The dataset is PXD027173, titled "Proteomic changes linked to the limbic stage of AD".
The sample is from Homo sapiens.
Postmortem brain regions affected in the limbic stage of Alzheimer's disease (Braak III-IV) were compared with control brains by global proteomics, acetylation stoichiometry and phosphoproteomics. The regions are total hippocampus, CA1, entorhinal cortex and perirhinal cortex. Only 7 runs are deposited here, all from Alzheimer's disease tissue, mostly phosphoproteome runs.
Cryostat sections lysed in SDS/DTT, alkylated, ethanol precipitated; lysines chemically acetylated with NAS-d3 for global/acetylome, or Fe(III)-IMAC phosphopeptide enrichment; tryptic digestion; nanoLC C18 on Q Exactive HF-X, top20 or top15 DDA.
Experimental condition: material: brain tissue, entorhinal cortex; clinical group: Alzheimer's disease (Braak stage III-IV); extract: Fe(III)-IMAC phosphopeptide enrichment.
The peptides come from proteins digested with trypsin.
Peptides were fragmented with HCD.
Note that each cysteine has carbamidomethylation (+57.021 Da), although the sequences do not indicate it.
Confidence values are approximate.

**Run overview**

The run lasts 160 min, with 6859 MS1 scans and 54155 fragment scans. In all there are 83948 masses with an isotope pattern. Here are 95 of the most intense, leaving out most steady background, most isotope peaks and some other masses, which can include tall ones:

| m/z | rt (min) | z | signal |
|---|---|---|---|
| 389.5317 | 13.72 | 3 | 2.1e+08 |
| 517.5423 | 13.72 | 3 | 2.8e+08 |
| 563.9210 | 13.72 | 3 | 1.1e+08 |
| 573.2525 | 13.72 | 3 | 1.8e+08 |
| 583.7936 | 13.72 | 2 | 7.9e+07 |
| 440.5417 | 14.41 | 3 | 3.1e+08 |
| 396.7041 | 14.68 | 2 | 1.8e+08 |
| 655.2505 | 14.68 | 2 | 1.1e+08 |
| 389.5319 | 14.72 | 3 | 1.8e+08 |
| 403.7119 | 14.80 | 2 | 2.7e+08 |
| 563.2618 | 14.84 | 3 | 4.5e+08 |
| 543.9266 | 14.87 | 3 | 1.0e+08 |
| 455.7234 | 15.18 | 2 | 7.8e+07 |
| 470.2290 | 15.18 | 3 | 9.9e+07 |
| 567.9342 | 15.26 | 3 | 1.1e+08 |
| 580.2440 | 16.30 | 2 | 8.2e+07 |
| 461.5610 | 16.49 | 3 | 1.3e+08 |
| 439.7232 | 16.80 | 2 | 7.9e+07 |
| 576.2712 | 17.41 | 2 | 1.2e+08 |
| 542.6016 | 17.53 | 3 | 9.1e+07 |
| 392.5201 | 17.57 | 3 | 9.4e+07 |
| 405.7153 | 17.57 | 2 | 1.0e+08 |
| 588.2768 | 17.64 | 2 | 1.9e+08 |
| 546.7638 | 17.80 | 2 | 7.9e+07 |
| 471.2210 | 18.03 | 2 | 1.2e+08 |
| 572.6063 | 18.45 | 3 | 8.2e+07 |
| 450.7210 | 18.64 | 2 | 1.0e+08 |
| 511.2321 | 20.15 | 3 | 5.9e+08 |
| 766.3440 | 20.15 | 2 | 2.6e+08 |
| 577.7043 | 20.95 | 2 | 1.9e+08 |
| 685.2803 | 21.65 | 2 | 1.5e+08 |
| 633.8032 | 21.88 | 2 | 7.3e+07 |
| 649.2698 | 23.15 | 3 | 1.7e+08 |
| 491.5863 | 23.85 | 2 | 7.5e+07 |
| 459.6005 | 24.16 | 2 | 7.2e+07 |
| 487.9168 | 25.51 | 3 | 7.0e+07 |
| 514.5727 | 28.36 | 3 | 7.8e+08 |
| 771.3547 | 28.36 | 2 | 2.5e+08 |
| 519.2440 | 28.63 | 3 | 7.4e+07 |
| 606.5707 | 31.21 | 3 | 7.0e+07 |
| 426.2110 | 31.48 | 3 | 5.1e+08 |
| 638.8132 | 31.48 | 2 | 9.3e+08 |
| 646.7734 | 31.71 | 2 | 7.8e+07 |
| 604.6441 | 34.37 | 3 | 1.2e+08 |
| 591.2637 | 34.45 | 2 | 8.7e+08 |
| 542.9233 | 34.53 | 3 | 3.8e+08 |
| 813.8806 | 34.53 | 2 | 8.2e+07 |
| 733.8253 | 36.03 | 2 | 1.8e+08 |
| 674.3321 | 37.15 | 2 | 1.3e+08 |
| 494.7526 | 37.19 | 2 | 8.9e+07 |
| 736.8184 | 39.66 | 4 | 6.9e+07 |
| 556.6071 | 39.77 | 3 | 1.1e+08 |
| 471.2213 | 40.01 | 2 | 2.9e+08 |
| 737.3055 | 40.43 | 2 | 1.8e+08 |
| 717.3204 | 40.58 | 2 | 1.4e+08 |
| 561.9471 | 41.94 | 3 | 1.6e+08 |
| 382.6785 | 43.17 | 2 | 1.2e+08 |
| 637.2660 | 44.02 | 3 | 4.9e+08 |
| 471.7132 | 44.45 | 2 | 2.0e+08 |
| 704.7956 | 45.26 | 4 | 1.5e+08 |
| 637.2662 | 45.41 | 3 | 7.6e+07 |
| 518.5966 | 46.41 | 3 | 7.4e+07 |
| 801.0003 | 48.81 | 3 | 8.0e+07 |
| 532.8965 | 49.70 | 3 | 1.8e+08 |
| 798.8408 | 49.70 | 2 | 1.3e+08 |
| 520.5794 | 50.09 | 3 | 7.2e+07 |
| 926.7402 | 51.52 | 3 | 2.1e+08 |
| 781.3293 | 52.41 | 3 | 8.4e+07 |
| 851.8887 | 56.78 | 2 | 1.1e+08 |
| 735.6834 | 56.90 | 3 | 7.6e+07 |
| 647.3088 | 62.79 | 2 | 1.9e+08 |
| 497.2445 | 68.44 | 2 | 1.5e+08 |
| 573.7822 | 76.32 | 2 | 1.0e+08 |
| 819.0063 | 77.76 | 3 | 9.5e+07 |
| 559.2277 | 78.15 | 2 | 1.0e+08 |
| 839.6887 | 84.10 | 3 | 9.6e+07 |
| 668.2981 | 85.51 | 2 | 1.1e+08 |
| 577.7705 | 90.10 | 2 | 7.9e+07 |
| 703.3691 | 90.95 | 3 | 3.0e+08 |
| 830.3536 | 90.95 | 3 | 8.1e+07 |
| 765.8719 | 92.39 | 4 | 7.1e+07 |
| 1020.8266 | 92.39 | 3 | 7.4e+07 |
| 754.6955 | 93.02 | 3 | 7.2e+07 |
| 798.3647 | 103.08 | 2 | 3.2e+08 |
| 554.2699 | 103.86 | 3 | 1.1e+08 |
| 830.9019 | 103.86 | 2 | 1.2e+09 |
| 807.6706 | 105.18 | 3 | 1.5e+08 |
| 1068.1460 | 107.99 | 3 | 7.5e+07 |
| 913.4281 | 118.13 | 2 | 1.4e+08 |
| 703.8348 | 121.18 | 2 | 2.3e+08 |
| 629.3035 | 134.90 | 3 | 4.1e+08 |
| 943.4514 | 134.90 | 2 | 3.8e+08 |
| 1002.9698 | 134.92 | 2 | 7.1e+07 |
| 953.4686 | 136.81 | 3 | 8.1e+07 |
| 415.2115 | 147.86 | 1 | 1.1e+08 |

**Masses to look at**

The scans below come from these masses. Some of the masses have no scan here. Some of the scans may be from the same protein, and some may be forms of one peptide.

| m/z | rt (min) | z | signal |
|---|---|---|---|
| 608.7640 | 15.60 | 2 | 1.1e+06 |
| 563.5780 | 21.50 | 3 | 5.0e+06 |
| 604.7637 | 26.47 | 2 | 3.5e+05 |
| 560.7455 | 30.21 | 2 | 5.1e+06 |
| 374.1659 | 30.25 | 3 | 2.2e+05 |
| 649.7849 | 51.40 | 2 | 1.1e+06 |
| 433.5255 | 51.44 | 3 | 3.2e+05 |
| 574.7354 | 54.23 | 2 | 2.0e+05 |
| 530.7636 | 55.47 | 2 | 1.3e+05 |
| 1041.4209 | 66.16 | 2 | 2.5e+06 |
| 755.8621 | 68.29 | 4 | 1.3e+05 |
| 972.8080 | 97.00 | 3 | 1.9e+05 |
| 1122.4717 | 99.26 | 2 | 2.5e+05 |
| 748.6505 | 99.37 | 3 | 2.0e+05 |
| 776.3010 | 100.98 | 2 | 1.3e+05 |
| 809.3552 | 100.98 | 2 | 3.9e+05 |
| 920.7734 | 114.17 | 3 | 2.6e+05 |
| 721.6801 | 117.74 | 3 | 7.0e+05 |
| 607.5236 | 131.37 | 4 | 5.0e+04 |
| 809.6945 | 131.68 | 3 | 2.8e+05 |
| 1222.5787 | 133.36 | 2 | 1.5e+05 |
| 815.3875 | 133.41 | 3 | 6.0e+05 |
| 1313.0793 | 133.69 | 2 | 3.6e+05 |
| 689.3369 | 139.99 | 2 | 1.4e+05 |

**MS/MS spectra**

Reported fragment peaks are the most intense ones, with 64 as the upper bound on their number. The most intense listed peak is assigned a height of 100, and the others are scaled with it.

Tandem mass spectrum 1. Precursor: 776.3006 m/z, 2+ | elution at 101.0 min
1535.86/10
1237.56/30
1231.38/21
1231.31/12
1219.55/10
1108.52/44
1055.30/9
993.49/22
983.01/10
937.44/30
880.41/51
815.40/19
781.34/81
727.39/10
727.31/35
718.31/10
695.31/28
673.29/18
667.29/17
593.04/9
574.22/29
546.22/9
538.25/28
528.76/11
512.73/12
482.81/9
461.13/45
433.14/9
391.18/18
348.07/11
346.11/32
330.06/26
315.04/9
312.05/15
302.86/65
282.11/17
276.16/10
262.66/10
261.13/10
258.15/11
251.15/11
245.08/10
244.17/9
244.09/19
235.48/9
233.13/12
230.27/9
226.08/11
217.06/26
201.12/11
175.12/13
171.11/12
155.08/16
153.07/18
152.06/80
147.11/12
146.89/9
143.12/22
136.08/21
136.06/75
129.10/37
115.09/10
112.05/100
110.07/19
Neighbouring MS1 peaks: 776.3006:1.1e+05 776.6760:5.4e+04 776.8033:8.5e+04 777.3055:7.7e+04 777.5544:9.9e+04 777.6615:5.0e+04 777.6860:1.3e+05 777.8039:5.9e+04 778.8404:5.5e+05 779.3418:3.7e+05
Possible sequences:
* S[Phospho]M[Oxidation]EDLVNEFDEK (confidence 0.99)
From: Fasciculation and elongation protein zeta-1 (FEZ1, Q99689)
Fragment matches:
147.11: y1
276.16: y2
391.18: y3
538.25: y4
667.29: y5
781.34: y6
880.41: y7
993.49: y8
1108.52: y9
1237.56: y10
315.04: b2
129.10: y1-H2O
258.15: y2-H2O
1219.55: y10-H2O
217.06: b2-H3PO4
346.11: b3-H3PO4
461.13: b4-H3PO4
574.22: b5-H3PO4
673.29: b6-H3PO4
727.31: precursor-H3PO4++

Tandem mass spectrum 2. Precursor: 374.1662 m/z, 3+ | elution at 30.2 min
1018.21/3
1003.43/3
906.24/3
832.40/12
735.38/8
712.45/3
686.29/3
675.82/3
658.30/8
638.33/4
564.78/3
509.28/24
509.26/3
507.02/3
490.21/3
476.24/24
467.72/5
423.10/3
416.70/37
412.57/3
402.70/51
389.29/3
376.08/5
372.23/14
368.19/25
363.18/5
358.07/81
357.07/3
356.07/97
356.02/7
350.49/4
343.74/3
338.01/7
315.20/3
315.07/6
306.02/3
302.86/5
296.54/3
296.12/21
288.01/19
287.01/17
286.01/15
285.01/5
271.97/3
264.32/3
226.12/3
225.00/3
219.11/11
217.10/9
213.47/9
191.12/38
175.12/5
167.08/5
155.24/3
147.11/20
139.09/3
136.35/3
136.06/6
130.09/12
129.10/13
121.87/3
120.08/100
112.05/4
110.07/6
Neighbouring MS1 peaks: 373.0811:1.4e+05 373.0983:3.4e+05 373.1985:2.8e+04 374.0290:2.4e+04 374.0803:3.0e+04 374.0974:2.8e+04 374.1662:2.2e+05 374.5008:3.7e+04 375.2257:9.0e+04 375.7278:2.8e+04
Possible sequences:
* AFS[Phospho]PEHGPAK (confidence 0.99)
From: Protein shisa-9 (SHISA9, B4DS77)
Fragment matches:
147.11: y1
315.20: y3
372.23: y4
509.28: y5
638.33: y6
735.38: y7
368.19: y7++
350.49: y9+++
219.11: b2
129.10: y1-H2O
130.09: y1-NH3
402.70: y8-H3PO4++
476.24: y9-H3PO4++
191.12: a2
226.12: GPA internal
315.07: FS[Phospho] internal
363.18: HGPA internal
110.07: immonium H
120.08: immonium F

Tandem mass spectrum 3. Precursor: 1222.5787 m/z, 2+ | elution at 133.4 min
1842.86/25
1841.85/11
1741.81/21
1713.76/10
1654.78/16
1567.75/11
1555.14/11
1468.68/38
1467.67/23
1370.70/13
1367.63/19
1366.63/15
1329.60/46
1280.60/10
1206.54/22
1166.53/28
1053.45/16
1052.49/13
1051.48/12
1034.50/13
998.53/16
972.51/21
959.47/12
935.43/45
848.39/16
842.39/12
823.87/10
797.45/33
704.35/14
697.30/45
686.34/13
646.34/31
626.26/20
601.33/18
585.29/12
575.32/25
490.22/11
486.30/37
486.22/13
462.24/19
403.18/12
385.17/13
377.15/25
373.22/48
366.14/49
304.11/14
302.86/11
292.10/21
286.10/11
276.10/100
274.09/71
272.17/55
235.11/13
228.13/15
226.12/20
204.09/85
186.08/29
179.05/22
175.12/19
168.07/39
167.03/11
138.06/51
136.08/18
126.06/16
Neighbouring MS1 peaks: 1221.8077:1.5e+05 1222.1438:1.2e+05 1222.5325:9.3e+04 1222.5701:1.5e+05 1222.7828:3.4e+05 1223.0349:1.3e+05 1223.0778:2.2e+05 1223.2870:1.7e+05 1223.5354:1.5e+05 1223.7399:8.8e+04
Possible sequences:
* SSEVSLTSSVTSLDSS[Phospho]PVDLTPR (confidence 0.75)
* SSEVSLTSSVTSLDS[Phospho]SPVDLTPR (confidence 0.25)
Same sequence; the site is what is uncertain.
From: 5'-AMP-activated protein kinase catalytic subunit alpha-1 (PRKAA1, Q13131)
Fragment matches, assuming the first:
175.12: y1
272.17: y2
373.22: y3
486.30: y4
601.33: y5
797.45: y7
1051.48: y9
1366.63: y12
1467.67: y13
1841.85: y17
304.11: b3
403.18: b4
490.22: b5
704.35: b7
286.10: b3-H2O
385.17: b4-H2O
585.29: b6-H2O
686.34: b7-H2O
959.47: b10-H2O
1052.49: y9 13C
1367.63: y12 13C
1468.68: y13 13C

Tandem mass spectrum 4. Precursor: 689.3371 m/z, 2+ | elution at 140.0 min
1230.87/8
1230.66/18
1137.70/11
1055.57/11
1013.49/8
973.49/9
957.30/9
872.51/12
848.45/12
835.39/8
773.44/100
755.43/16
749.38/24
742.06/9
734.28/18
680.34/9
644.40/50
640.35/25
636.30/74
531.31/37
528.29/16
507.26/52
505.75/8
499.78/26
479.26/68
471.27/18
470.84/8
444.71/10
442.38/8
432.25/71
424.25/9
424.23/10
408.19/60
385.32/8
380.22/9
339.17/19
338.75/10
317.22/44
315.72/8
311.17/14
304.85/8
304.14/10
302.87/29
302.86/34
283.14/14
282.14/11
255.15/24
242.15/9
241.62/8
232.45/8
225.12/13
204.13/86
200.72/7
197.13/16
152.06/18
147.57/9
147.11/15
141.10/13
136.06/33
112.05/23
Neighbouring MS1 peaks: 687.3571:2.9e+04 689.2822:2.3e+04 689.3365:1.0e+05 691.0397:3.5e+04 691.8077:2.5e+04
Possible sequences:
* [Gln->pyro-Glu]-QLGGS[Phospho]VELVDIGK (confidence 0.99)
From: Cytosolic non-specific dipeptidase (CNDP2, Q96KP4)
Fragment matches:
147.11: y1
204.13: y2
317.22: y3
432.25: y4
531.31: y5
644.40: y6
773.44: y7
872.51: y8
225.12: b2
282.14: b3
339.17: b4
734.28: b7
755.43: y7-H2O
471.27: y9-H3PO4++
499.78: y10-H3PO4++
1055.57: y11-H3PO4
528.29: y11-H3PO4++
408.19: b5-H3PO4
507.26: b6-H3PO4
636.30: b7-H3PO4
749.38: b8-H3PO4
848.45: b9-H3PO4
197.13: a2
311.17: a4
640.35: precursor-H3PO4++
680.34: precursor-H2O++

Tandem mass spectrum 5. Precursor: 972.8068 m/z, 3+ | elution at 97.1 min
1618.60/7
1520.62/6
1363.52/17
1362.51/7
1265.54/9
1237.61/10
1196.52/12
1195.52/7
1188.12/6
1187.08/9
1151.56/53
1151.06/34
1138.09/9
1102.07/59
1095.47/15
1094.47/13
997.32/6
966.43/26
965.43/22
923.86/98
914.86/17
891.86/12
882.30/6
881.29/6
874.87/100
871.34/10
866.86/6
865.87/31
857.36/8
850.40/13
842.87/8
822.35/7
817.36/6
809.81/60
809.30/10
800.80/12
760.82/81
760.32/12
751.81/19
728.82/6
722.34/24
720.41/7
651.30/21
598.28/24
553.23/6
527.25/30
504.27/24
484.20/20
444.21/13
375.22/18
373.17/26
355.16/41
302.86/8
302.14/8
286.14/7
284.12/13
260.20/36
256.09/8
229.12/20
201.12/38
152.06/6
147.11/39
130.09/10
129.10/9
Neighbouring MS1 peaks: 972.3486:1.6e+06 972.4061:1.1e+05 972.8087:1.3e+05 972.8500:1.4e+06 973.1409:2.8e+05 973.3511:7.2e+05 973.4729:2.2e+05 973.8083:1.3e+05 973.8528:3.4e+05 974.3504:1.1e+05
Possible sequences:
* [Acetyl]-SATAATAPPAAPAGEGGPPAPPPNLTS[Phospho]NRR (confidence 0.40)
* [Acetyl]-SATAATAPPAAPAGEGGPPAPPPNLT[Phospho]SNRR (confidence 0.20)
Same sequence; the site is what is uncertain.
From: Vesicle-associated membrane protein 2 (VAMP2, P63027), if the peptide is right
Fragment matches, assuming the first:
1151.06: y23++
302.14: b3
373.17: b4
444.21: b5
1102.07: y23-H3PO4++
1188.12: y25-H3PO4++
284.12: b3-H2O
355.16: b4-H2O
527.25: b6-H2O
598.28: b7-H2O
1151.56: y23++ 13C

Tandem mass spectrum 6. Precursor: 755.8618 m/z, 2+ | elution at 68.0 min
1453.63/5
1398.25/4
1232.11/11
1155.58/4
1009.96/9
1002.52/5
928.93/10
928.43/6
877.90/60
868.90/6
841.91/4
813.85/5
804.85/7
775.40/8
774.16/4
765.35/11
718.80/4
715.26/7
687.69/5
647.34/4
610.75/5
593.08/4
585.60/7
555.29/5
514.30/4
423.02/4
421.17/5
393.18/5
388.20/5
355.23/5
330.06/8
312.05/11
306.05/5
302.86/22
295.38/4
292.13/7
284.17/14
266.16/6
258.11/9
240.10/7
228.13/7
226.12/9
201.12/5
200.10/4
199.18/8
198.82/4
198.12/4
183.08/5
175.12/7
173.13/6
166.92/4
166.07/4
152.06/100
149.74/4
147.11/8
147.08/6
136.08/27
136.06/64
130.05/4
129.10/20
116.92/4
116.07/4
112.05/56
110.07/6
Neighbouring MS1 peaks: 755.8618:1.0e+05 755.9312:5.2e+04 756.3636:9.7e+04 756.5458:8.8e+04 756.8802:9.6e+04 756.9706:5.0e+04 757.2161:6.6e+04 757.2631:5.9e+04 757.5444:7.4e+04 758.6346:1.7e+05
Possible sequences: no peptide assigned

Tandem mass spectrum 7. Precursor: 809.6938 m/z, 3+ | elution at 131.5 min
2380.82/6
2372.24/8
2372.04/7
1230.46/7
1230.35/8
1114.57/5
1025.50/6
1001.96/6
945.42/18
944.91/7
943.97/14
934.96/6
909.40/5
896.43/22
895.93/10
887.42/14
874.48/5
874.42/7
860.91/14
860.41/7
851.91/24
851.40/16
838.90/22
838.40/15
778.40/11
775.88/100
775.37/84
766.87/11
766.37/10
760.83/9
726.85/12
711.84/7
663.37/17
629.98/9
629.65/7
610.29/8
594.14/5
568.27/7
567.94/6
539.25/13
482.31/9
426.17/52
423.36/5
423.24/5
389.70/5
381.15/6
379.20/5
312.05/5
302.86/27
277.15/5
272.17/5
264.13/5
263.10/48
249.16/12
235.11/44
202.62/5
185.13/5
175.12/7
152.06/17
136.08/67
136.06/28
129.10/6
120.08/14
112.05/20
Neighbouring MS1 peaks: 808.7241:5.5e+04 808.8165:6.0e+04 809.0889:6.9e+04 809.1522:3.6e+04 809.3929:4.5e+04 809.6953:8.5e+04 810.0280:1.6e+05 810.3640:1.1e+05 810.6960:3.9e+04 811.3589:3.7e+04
Possible sequences:
* DFYLATS[Phospho]PPDSFLDDHHLTR (confidence 0.80)
* DFYLAT[Phospho]SPPDSFLDDHHLTR (confidence 0.05)
Same sequence; the site is what is uncertain.
From: 5'-AMP-activated protein kinase catalytic subunit alpha-1 (PRKAA1, Q13131)
Fragment matches, assuming the first:
175.12: y1
663.37: y5
778.40: y6
389.70: y6++
726.85: y12++
775.37: y13++
909.40: y15++
944.91: y16++
263.10: b2
426.17: b3
539.25: b4
610.29: b5
766.37: y13-H2O++
860.41: y15-H3PO4++
895.93: y16-H3PO4++
235.11: a2
185.13: LA internal
249.16: YL-CO internal
277.15: YL internal
120.08: immonium F
136.08: immonium Y
766.87: y13-H2O++ 13C
775.88: y13++ 13C

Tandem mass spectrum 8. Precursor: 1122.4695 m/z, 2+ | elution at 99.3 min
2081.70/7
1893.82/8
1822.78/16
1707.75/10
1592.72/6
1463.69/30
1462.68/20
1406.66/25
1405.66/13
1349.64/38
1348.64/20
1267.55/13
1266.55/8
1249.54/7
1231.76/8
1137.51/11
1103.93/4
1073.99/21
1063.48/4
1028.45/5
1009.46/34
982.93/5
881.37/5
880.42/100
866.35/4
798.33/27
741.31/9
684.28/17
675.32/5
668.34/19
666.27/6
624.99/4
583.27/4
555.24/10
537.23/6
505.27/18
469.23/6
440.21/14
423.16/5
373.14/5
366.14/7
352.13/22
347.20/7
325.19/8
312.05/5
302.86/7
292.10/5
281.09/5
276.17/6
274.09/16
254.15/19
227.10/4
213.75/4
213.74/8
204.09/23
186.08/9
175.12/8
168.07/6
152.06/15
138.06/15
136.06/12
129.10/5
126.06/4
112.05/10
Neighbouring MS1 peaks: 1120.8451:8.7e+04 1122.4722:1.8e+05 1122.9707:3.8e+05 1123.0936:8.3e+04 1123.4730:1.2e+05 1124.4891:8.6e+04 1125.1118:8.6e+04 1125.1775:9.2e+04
Possible sequences:
* S[Phospho]LAADDEGGPELEPDYGTATR (confidence 0.99)
From: Splicing regulator ARVCF (ARVCF, O00192)
Fragment matches:
175.12: y1
276.17: y2
347.20: y3
505.27: y5
668.34: y6
880.42: y8
1009.46: y9
1348.64: y12
1405.66: y13
1462.68: y14
281.09: b2
352.13: b3
423.16: b4
254.15: b3-H3PO4
325.19: b4-H3PO4
440.21: b5-H3PO4
555.24: b6-H3PO4
684.28: b7-H3PO4
741.31: b8-H3PO4
798.33: b9-H3PO4
1137.51: b12-H3PO4
1266.55: b13-H3PO4
227.10: PE internal
373.14: AADD internal
469.23: PELE internal
1463.69: y14 13C

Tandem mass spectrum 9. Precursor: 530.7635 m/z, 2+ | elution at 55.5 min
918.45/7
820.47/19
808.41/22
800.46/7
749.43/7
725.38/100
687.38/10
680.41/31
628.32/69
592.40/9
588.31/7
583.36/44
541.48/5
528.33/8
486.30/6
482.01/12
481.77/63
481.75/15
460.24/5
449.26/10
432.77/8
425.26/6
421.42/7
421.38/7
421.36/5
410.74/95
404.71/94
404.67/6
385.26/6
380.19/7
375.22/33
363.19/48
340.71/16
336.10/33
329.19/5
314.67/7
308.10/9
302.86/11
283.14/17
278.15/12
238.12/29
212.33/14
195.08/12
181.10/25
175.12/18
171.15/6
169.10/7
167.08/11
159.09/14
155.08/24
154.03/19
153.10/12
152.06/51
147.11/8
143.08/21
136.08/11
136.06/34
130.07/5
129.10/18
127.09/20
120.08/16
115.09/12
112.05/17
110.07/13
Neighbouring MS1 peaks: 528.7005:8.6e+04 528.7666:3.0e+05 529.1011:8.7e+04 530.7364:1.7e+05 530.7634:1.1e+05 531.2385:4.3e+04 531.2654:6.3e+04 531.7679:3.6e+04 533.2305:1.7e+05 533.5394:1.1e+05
Possible sequences:
* AAAS[Phospho]PPTPIR (confidence 0.99)
From: Isoform A of Proline/serine-rich coiled-coil protein 1 (PSRC1, Q6PGN9-2)
Fragment matches:
175.12: y1
385.26: y3
486.30: y4
583.36: y5
680.41: y6
340.71: y6++
918.45: y8
143.08: b2
749.43: y7-H3PO4
375.22: y7-H3PO4++
820.47: y8-H3PO4
410.74: y8-H3PO4++
283.14: b4-H3PO4
380.19: b5-H3PO4
115.09: a2
481.77: precursor-H3PO4++
336.10: AS[Phospho]P internal

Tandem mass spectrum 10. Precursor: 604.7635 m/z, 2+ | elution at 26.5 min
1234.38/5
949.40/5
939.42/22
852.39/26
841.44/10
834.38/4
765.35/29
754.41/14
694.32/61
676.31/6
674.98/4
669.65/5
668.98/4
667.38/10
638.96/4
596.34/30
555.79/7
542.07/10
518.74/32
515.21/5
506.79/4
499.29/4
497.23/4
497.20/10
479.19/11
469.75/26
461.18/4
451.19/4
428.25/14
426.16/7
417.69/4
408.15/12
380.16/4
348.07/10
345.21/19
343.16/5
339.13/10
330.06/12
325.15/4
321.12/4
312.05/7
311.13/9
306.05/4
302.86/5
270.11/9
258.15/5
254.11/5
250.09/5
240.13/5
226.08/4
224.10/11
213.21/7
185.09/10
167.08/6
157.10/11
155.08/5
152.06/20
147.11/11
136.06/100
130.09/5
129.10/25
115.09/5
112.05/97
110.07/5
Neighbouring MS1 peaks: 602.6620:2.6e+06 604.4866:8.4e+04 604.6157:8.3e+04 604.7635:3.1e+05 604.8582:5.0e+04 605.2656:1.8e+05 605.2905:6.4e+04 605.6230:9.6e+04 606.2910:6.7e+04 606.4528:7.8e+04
Possible sequences:
* DGPSSAPAT[Phospho]PTK (confidence 0.99)
From: Deubiquitinating protein VCPIP1 (VCPIP1, Q96JH7)
Fragment matches:
147.11: y1
345.21: y3
694.32: y6
765.35: y7
852.39: y8
939.42: y9
518.74: y10++
270.11: b3
515.21: b6
129.10: y1-H2O
130.09: y1-NH3
428.25: y4-H3PO4
499.29: y5-H3PO4
596.34: y6-H3PO4
676.31: y6-H2O
667.38: y7-H3PO4
754.41: y8-H3PO4
834.38: y8-H2O
417.69: y8-H2O++
841.44: y9-H3PO4
469.75: y10-H3PO4++
339.13: b4-H2O
426.16: b5-H2O
497.20: b6-H2O
155.08: GP internal
157.10: PS-CO internal
167.08: PS-H2O internal
185.09: PS internal
240.13: APA internal
343.16: PSSA internal

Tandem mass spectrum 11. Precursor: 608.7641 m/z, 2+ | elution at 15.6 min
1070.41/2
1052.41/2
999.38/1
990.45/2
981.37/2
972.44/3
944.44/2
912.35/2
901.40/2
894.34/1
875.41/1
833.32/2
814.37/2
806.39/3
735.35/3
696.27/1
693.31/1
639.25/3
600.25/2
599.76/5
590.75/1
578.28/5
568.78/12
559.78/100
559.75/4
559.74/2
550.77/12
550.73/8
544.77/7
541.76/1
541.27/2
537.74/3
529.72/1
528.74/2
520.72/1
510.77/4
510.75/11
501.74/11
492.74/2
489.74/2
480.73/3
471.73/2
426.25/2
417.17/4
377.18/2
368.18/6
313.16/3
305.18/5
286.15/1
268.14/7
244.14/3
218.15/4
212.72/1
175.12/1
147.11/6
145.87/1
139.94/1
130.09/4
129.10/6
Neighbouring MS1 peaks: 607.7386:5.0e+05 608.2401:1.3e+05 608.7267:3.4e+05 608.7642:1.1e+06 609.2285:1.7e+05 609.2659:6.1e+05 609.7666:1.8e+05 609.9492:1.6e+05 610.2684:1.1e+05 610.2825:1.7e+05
Possible sequences:
* RSS[Phospho]LDGSESAK (confidence 0.95)
From: Probable G-protein coupled receptor 162 (GPR162, Q16538)
Fragment matches:
147.11: y1
218.15: y2
305.18: y3
578.28: y6
693.31: y7
806.39: y8
244.14: b2
639.25: b5
696.27: b6
912.35: b8
999.38: b9
1070.41: b10
129.10: y1-H2O
130.09: y1-NH3
875.41: y9-H3PO4
313.16: b3-H3PO4
426.25: b4-H3PO4
541.27: b5-H3PO4
814.37: b8-H3PO4
894.34: b8-H2O
901.40: b9-H3PO4
981.37: b9-H2O
972.44: b10-H3PO4
1052.41: b10-H2O
559.78: precursor-H3PO4++
599.76: precursor-H2O++
600.25: precursor-NH3++

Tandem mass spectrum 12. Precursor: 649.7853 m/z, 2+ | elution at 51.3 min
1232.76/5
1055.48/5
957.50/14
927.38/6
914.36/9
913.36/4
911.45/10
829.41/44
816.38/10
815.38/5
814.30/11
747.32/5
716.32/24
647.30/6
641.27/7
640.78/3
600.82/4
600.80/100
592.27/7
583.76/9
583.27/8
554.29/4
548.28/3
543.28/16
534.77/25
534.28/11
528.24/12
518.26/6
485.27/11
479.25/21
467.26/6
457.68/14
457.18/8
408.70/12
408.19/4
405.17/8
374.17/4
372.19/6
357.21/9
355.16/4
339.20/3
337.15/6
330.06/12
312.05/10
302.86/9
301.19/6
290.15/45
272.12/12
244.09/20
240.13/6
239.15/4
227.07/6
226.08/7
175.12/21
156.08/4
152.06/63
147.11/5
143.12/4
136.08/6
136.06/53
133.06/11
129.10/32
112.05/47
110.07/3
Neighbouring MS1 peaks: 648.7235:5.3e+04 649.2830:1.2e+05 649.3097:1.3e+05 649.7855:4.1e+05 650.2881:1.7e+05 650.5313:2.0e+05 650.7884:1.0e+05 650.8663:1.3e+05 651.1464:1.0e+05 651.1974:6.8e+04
Possible sequences:
* DQKLS[Phospho]ELDDR (confidence 0.99)
From: Vesicle-associated membrane protein 2 (VAMP2, P63027) (or a close relative)
Fragment matches:
175.12: y1
290.15: y2
405.17: y3
518.26: y4
647.30: y5
814.30: y6
927.38: y7
1055.48: y8
528.24: y8++
592.27: y9++
244.09: b2
372.19: b3
485.27: b4
716.32: y6-H3PO4
829.41: y7-H3PO4
957.50: y8-H3PO4
479.25: y8-H3PO4++
543.28: y9-H3PO4++
583.27: y9-H2O++
583.76: y9-NH3++
226.08: b2-H2O
227.07: b2-NH3
355.16: b3-NH3
467.26: b4-H2O
554.29: b5-H3PO4
911.45: b8-H3PO4
600.80: precursor-H3PO4++
640.78: precursor-H2O++
641.27: precursor-NH3++

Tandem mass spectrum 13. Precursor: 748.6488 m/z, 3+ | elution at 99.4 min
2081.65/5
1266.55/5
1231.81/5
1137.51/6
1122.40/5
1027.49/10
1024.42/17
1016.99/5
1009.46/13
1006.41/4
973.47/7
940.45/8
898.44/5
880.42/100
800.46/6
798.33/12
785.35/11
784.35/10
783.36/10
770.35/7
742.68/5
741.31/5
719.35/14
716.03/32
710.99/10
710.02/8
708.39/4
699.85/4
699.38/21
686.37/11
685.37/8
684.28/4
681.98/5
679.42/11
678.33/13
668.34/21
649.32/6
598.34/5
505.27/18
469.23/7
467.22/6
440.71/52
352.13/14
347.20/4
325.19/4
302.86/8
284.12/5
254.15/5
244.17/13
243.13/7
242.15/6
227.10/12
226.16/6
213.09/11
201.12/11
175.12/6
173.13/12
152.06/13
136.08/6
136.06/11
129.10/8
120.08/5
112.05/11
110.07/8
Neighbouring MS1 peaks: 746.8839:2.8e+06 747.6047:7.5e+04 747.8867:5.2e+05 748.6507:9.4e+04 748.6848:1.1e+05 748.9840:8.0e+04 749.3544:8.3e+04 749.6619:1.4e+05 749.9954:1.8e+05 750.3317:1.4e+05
The same neutral mass as scan 8, in a different charge state and at about the same time. The peaks in common include that scan's b3, y1, y3, y5, y6, y8 and y9.
Possible sequences:
* S[Phospho]LAADDEGGPELEPDYGTATR (confidence 0.99)
From: Splicing regulator ARVCF (ARVCF, O00192)
Fragment matches:
175.12: y1
347.20: y3
505.27: y5
668.34: y6
783.36: y7
880.42: y8
440.71: y8++
1009.46: y9
352.13: b3
1122.40: b11
254.15: b3-H3PO4
325.19: b4-H3PO4
684.28: b7-H3PO4
741.31: b8-H3PO4
798.33: b9-H3PO4
1024.42: b11-H3PO4
1137.51: b12-H3PO4
1266.55: b13-H3PO4
213.09: PD internal
227.10: PE internal
243.13: EL internal
284.12: GPE internal
469.23: PELE internal
136.08: immonium Y

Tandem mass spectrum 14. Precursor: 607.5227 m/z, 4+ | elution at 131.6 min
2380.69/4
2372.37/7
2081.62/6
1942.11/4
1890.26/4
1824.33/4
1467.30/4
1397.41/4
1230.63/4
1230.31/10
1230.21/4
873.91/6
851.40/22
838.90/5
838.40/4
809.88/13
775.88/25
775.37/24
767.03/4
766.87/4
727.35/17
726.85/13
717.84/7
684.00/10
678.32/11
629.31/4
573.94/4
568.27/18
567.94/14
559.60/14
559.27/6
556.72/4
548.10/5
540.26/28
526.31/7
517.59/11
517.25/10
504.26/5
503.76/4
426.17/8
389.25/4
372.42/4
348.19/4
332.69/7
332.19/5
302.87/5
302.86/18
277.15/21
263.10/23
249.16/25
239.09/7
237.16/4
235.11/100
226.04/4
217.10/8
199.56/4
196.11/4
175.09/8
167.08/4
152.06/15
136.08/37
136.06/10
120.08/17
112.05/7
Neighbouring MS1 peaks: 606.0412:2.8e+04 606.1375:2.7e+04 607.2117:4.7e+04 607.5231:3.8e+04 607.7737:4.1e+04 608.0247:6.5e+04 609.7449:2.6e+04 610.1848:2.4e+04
Possible sequences:
* DFYLATS[Phospho]PPDSFLDDHHLTR (confidence 0.98)
From: 5'-AMP-activated protein kinase catalytic subunit alpha-1 (PRKAA1, Q13131)
Fragment matches:
389.25: y3
526.31: y4
332.19: y5++
503.76: y8++
678.32: y11++
726.85: y12++
775.37: y13++
517.25: y13+++
263.10: b2
426.17: b3
717.84: y12-H2O++
766.87: y13-NH3++
809.88: y14-H3PO4++
235.11: a2
249.16: YL-CO internal
277.15: YL internal
348.19: YLA internal
120.08: immonium F
136.08: immonium Y
504.26: y8++ 13C
517.59: y13+++ 13C
727.35: y12++ 13C
775.88: y13++ 13C

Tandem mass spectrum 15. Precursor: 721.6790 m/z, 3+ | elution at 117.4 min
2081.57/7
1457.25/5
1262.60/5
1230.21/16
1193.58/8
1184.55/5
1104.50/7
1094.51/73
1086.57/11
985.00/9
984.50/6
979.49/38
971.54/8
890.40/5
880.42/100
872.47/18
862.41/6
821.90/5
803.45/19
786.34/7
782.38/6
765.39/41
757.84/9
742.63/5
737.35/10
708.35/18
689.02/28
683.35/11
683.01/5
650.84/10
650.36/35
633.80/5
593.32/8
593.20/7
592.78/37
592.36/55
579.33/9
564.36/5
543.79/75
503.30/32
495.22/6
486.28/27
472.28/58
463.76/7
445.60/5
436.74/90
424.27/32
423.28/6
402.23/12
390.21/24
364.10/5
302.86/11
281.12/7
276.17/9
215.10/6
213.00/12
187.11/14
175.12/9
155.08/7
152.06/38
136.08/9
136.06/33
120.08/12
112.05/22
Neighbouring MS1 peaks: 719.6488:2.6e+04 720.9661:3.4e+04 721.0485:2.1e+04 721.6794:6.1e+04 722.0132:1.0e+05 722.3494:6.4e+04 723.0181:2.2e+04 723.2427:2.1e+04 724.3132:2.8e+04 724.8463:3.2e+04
Possible sequences:
* PGLRPAPNS[Phospho]VDVDDFINTR (confidence 0.99)
From: Cadherin-11 (CDH11, P55287)
Fragment matches:
175.12: y1
276.17: y2
390.21: y3
503.30: y4
650.36: y5
765.39: y6
880.42: y7
979.49: y8
1094.51: y9
1193.58: y10
786.34: y13++
155.08: b2
424.27: b4
592.36: b6
803.45: b8
402.23: b8++
1184.55: b11
592.78: b11++
862.41: y7-H2O
1262.60: y11-H3PO4
737.35: y13-H3PO4++
984.50: y18-H3PO4++
872.47: b9-H3PO4
436.74: b9-H3PO4++
971.54: b10-H3PO4
1086.57: b11-H3PO4
543.79: b11-H3PO4++
593.32: b12-H3PO4++
633.80: b12-NH3++
650.84: b13-H3PO4++
708.35: b14-H3PO4++
564.36: a6
689.02: precursor-H3PO4+++
187.11: VD-CO internal
215.10: VD internal
593.20: PNS[Phospho]VD internal
120.08: immonium F
985.00: y18-H3PO4++ 13C

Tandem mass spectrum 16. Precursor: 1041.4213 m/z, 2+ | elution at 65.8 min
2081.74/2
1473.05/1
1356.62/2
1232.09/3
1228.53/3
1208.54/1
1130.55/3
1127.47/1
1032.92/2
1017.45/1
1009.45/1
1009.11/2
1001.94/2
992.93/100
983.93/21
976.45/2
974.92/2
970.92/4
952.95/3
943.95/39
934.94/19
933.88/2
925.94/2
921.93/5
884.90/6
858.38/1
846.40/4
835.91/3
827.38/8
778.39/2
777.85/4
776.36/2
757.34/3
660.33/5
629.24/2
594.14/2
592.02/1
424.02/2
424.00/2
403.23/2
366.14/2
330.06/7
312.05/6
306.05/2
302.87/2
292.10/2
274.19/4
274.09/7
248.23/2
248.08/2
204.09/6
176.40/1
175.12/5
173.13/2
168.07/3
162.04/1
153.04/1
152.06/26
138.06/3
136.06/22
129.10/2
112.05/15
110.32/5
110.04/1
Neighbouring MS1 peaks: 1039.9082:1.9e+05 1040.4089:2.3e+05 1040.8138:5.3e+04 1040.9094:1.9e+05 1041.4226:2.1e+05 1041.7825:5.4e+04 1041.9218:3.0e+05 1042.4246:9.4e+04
Possible sequences:
* T[Phospho]DDVSEKTS[Phospho]LADQEEVR (confidence 0.80)
* TDDVS[Phospho]EKTS[Phospho]LADQEEVR (confidence 0.05)
Same sequence; the site is what is uncertain.
From: Phospholipid-transporting ATPase IA (ATP8A1, Q9Y2Q0)
Fragment matches, assuming the first:
175.12: y1
274.19: y2
403.23: y3
660.33: y5
846.40: y7
884.90: y15-NH3++
629.24: b6-H3PO4
757.34: b7-H3PO4
858.38: b8-H3PO4

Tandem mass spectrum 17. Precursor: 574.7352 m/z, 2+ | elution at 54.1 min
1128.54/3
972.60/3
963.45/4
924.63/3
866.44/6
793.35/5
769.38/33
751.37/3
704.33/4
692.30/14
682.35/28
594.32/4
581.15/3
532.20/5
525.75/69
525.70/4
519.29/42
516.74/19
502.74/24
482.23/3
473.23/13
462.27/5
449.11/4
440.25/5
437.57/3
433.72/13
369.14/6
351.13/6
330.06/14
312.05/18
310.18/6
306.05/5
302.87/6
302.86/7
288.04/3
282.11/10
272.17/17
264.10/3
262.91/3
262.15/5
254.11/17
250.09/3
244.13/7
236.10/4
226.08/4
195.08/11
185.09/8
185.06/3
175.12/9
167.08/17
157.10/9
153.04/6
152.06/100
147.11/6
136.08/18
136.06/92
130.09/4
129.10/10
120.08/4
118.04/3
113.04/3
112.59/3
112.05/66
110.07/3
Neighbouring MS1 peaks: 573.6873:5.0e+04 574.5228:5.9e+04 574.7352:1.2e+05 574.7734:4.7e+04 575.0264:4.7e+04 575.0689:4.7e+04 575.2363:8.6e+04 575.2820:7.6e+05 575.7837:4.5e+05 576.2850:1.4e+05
Possible sequences:
* DS[Phospho]PSYGSLSR (confidence 0.99)
From: Splicing regulator ARVCF (ARVCF, O00192)
Fragment matches:
175.12: y1
262.15: y2
462.27: y4
519.29: y5
682.35: y6
769.38: y7
866.44: y8
433.72: y8++
751.37: y7-H2O
185.06: b2-H3PO4
282.11: b3-H3PO4
369.14: b4-H3PO4
449.11: b4-H2O
532.20: b5-H3PO4
525.75: precursor-H3PO4++
136.08: immonium Y

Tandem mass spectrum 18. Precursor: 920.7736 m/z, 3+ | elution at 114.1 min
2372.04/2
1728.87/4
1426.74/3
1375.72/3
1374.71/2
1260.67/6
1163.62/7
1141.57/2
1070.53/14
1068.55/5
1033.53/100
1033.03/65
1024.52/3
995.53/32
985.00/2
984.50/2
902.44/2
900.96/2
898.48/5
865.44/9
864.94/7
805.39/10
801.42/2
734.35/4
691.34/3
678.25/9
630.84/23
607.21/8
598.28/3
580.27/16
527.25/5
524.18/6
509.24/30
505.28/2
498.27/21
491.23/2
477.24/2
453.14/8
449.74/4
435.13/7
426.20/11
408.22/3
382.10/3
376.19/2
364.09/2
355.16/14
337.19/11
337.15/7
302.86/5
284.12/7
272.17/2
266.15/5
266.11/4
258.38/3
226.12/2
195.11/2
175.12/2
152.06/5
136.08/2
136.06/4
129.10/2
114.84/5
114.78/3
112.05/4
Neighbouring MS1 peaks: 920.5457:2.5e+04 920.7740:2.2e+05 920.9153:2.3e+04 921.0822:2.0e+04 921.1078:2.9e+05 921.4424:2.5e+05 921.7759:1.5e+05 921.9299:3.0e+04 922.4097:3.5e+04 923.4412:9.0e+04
Possible sequences:
* [Acetyl]-S[Phospho]ATAATAPPAAPAGEGGPPAPPPNLTSNR (confidence 0.85)
* [Acetyl]-SAT[Phospho]AATAPPAAPAGEGGPPAPPPNLTSNR (confidence 0.10)
Same sequence; the site is what is uncertain.
From: Vesicle-associated membrane protein 2 (VAMP2, P63027)
Fragment matches, assuming the first:
175.12: y1
376.19: y3
477.24: y4
801.42: y7
898.48: y8
449.74: y8++
995.53: y9
498.27: y9++
1163.62: y11
1260.67: y12
630.84: y12++
1374.71: y14
1728.87: y18
864.94: y18++
984.50: y21++
1033.03: y22++
1068.55: y23++
382.10: b3
453.14: b4
524.18: b5
1024.52: y22-NH3++
284.12: b3-H3PO4
364.09: b3-H2O
355.16: b4-H3PO4
435.13: b4-H2O
426.20: b5-H3PO4
527.25: b6-H3PO4
607.21: b6-H2O
598.28: b7-H3PO4
678.25: b7-H2O
195.11: PP internal
226.12: PAG internal
266.15: APP internal
337.19: APPA internal
408.22: PAAPA internal
505.28: PPAAPA internal
865.44: y18++ 13C
985.00: y21++ 13C
1033.53: y22++ 13C
1375.72: y14 13C

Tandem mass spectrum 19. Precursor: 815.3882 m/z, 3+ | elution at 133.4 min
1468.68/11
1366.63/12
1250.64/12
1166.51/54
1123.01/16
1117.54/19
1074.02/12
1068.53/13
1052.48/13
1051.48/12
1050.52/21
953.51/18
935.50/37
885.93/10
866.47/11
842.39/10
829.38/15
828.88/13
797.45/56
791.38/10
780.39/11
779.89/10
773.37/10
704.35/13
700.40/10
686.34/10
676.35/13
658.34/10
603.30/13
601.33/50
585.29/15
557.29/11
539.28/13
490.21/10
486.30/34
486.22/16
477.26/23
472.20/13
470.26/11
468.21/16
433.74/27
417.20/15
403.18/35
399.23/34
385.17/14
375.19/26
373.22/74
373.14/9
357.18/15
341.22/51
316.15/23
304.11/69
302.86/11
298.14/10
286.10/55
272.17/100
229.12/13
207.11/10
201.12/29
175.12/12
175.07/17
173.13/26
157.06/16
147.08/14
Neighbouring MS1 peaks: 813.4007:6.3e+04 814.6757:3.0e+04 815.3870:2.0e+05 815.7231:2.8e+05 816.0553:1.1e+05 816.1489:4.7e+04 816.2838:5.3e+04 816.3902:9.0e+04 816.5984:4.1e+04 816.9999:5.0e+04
Possible sequences:
* SSEVSLTSSVTSLDSS[Phospho]PVDLTPR (confidence 0.98)
From: 5'-AMP-activated protein kinase catalytic subunit alpha-1 (PRKAA1, Q13131)
Fragment matches:
175.12: y1
272.17: y2
373.22: y3
486.30: y4
601.33: y5
700.40: y6
797.45: y7
399.23: y7++
1051.48: y9
1166.51: y10
1366.63: y12
175.07: b2
304.11: b3
403.18: b4
490.21: b5
603.30: b6
704.35: b7
791.38: b8
866.47: y8-H3PO4
433.74: y8-H3PO4++
953.51: y9-H3PO4
477.26: y9-H3PO4++
1068.53: y10-H3PO4
157.06: b2-H2O
286.10: b3-H2O
385.17: b4-H2O
472.20: b5-H2O
585.29: b6-H2O
686.34: b7-H2O
773.37: b8-H2O
147.08: a2
375.19: a4
676.35: a7
173.13: SL-CO internal
201.12: SL internal
229.12: EV internal
298.14: SEV-H2O internal
316.15: SEV internal
417.20: TSLD internal
1052.48: y9 13C

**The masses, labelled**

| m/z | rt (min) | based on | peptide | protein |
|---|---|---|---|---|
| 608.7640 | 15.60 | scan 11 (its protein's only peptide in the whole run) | RSS[Phospho]LDGSESAK | GPR162 (rests on one peptide) |
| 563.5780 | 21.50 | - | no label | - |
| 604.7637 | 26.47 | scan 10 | DGPSSAPAT[Phospho]PTK | VCPIP1 |
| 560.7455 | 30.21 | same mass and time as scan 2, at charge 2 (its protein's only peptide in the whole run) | AFS[Phospho]PEHGPAK | SHISA9 (rests on one peptide) |
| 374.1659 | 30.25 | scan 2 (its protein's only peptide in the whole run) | AFS[Phospho]PEHGPAK | SHISA9 (rests on one peptide) |
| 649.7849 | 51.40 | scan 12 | DQKLS[Phospho]ELDDR | VAMP2 (or a close relative) |
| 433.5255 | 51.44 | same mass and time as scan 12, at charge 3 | DQKLS[Phospho]ELDDR | VAMP2 (or a close relative) |
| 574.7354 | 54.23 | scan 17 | DS[Phospho]PSYGSLSR | ARVCF |
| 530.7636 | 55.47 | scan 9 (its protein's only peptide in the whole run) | AAAS[Phospho]PPTPIR | PSRC1 (rests on one peptide) |
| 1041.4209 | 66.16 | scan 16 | T[Phospho]DDVSEKTS[Phospho]LADQEEVR (site uncertain) | ATP8A1 |
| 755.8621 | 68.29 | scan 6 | no label | - |
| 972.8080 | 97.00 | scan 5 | [Acetyl]-SATAATAPPAAPAGEGGPPAPPPNLTS[Phospho]NRR (only a guess) | VAMP2, if the peptide is right |
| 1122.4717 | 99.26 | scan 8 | S[Phospho]LAADDEGGPELEPDYGTATR | ARVCF |
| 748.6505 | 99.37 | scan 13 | S[Phospho]LAADDEGGPELEPDYGTATR | ARVCF |
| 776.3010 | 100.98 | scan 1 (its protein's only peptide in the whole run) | S[Phospho]M[Oxidation]EDLVNEFDEK | FEZ1 (rests on one peptide) |
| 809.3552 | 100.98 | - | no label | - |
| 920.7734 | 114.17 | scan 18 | [Acetyl]-S[Phospho]ATAATAPPAAPAGEGGPPAPPPNLTSNR (site uncertain) | VAMP2 |
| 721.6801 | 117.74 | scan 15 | PGLRPAPNS[Phospho]VDVDDFINTR | CDH11 |
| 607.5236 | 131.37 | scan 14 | DFYLATS[Phospho]PPDSFLDDHHLTR | PRKAA1 |
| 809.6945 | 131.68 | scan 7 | DFYLATS[Phospho]PPDSFLDDHHLTR (site uncertain) | PRKAA1 |
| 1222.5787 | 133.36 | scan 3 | SSEVSLTSSVTSLDSS[Phospho]PVDLTPR (site uncertain) | PRKAA1 |
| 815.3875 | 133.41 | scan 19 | SSEVSLTSSVTSLDSS[Phospho]PVDLTPR | PRKAA1 |
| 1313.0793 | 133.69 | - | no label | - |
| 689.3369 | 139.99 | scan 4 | [Gln->pyro-Glu]-QLGGS[Phospho]VELVDIGK | CNDP2 |

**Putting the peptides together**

- Scans 3, 7, 14 and 19: 2 peptides of 5'-AMP-activated protein kinase catalytic subunit alpha-1 (PRKAA1, Q13131). These scans cover residues 350-369 and 516-538 of its 559 residues.
- Scans 8, 13 and 17: 2 peptides of Splicing regulator ARVCF (ARVCF, O00192). These scans cover residues 197-206 and 267-287 of its 962 residues.
- Scans 12 and 18: 2 peptides of Vesicle-associated membrane protein 2 (VAMP2, P63027). These scans cover residues 2-30 and 57-66 of its 116 residues. 1 of the peptides could also come from a close relative. Scan 5 may belong here too.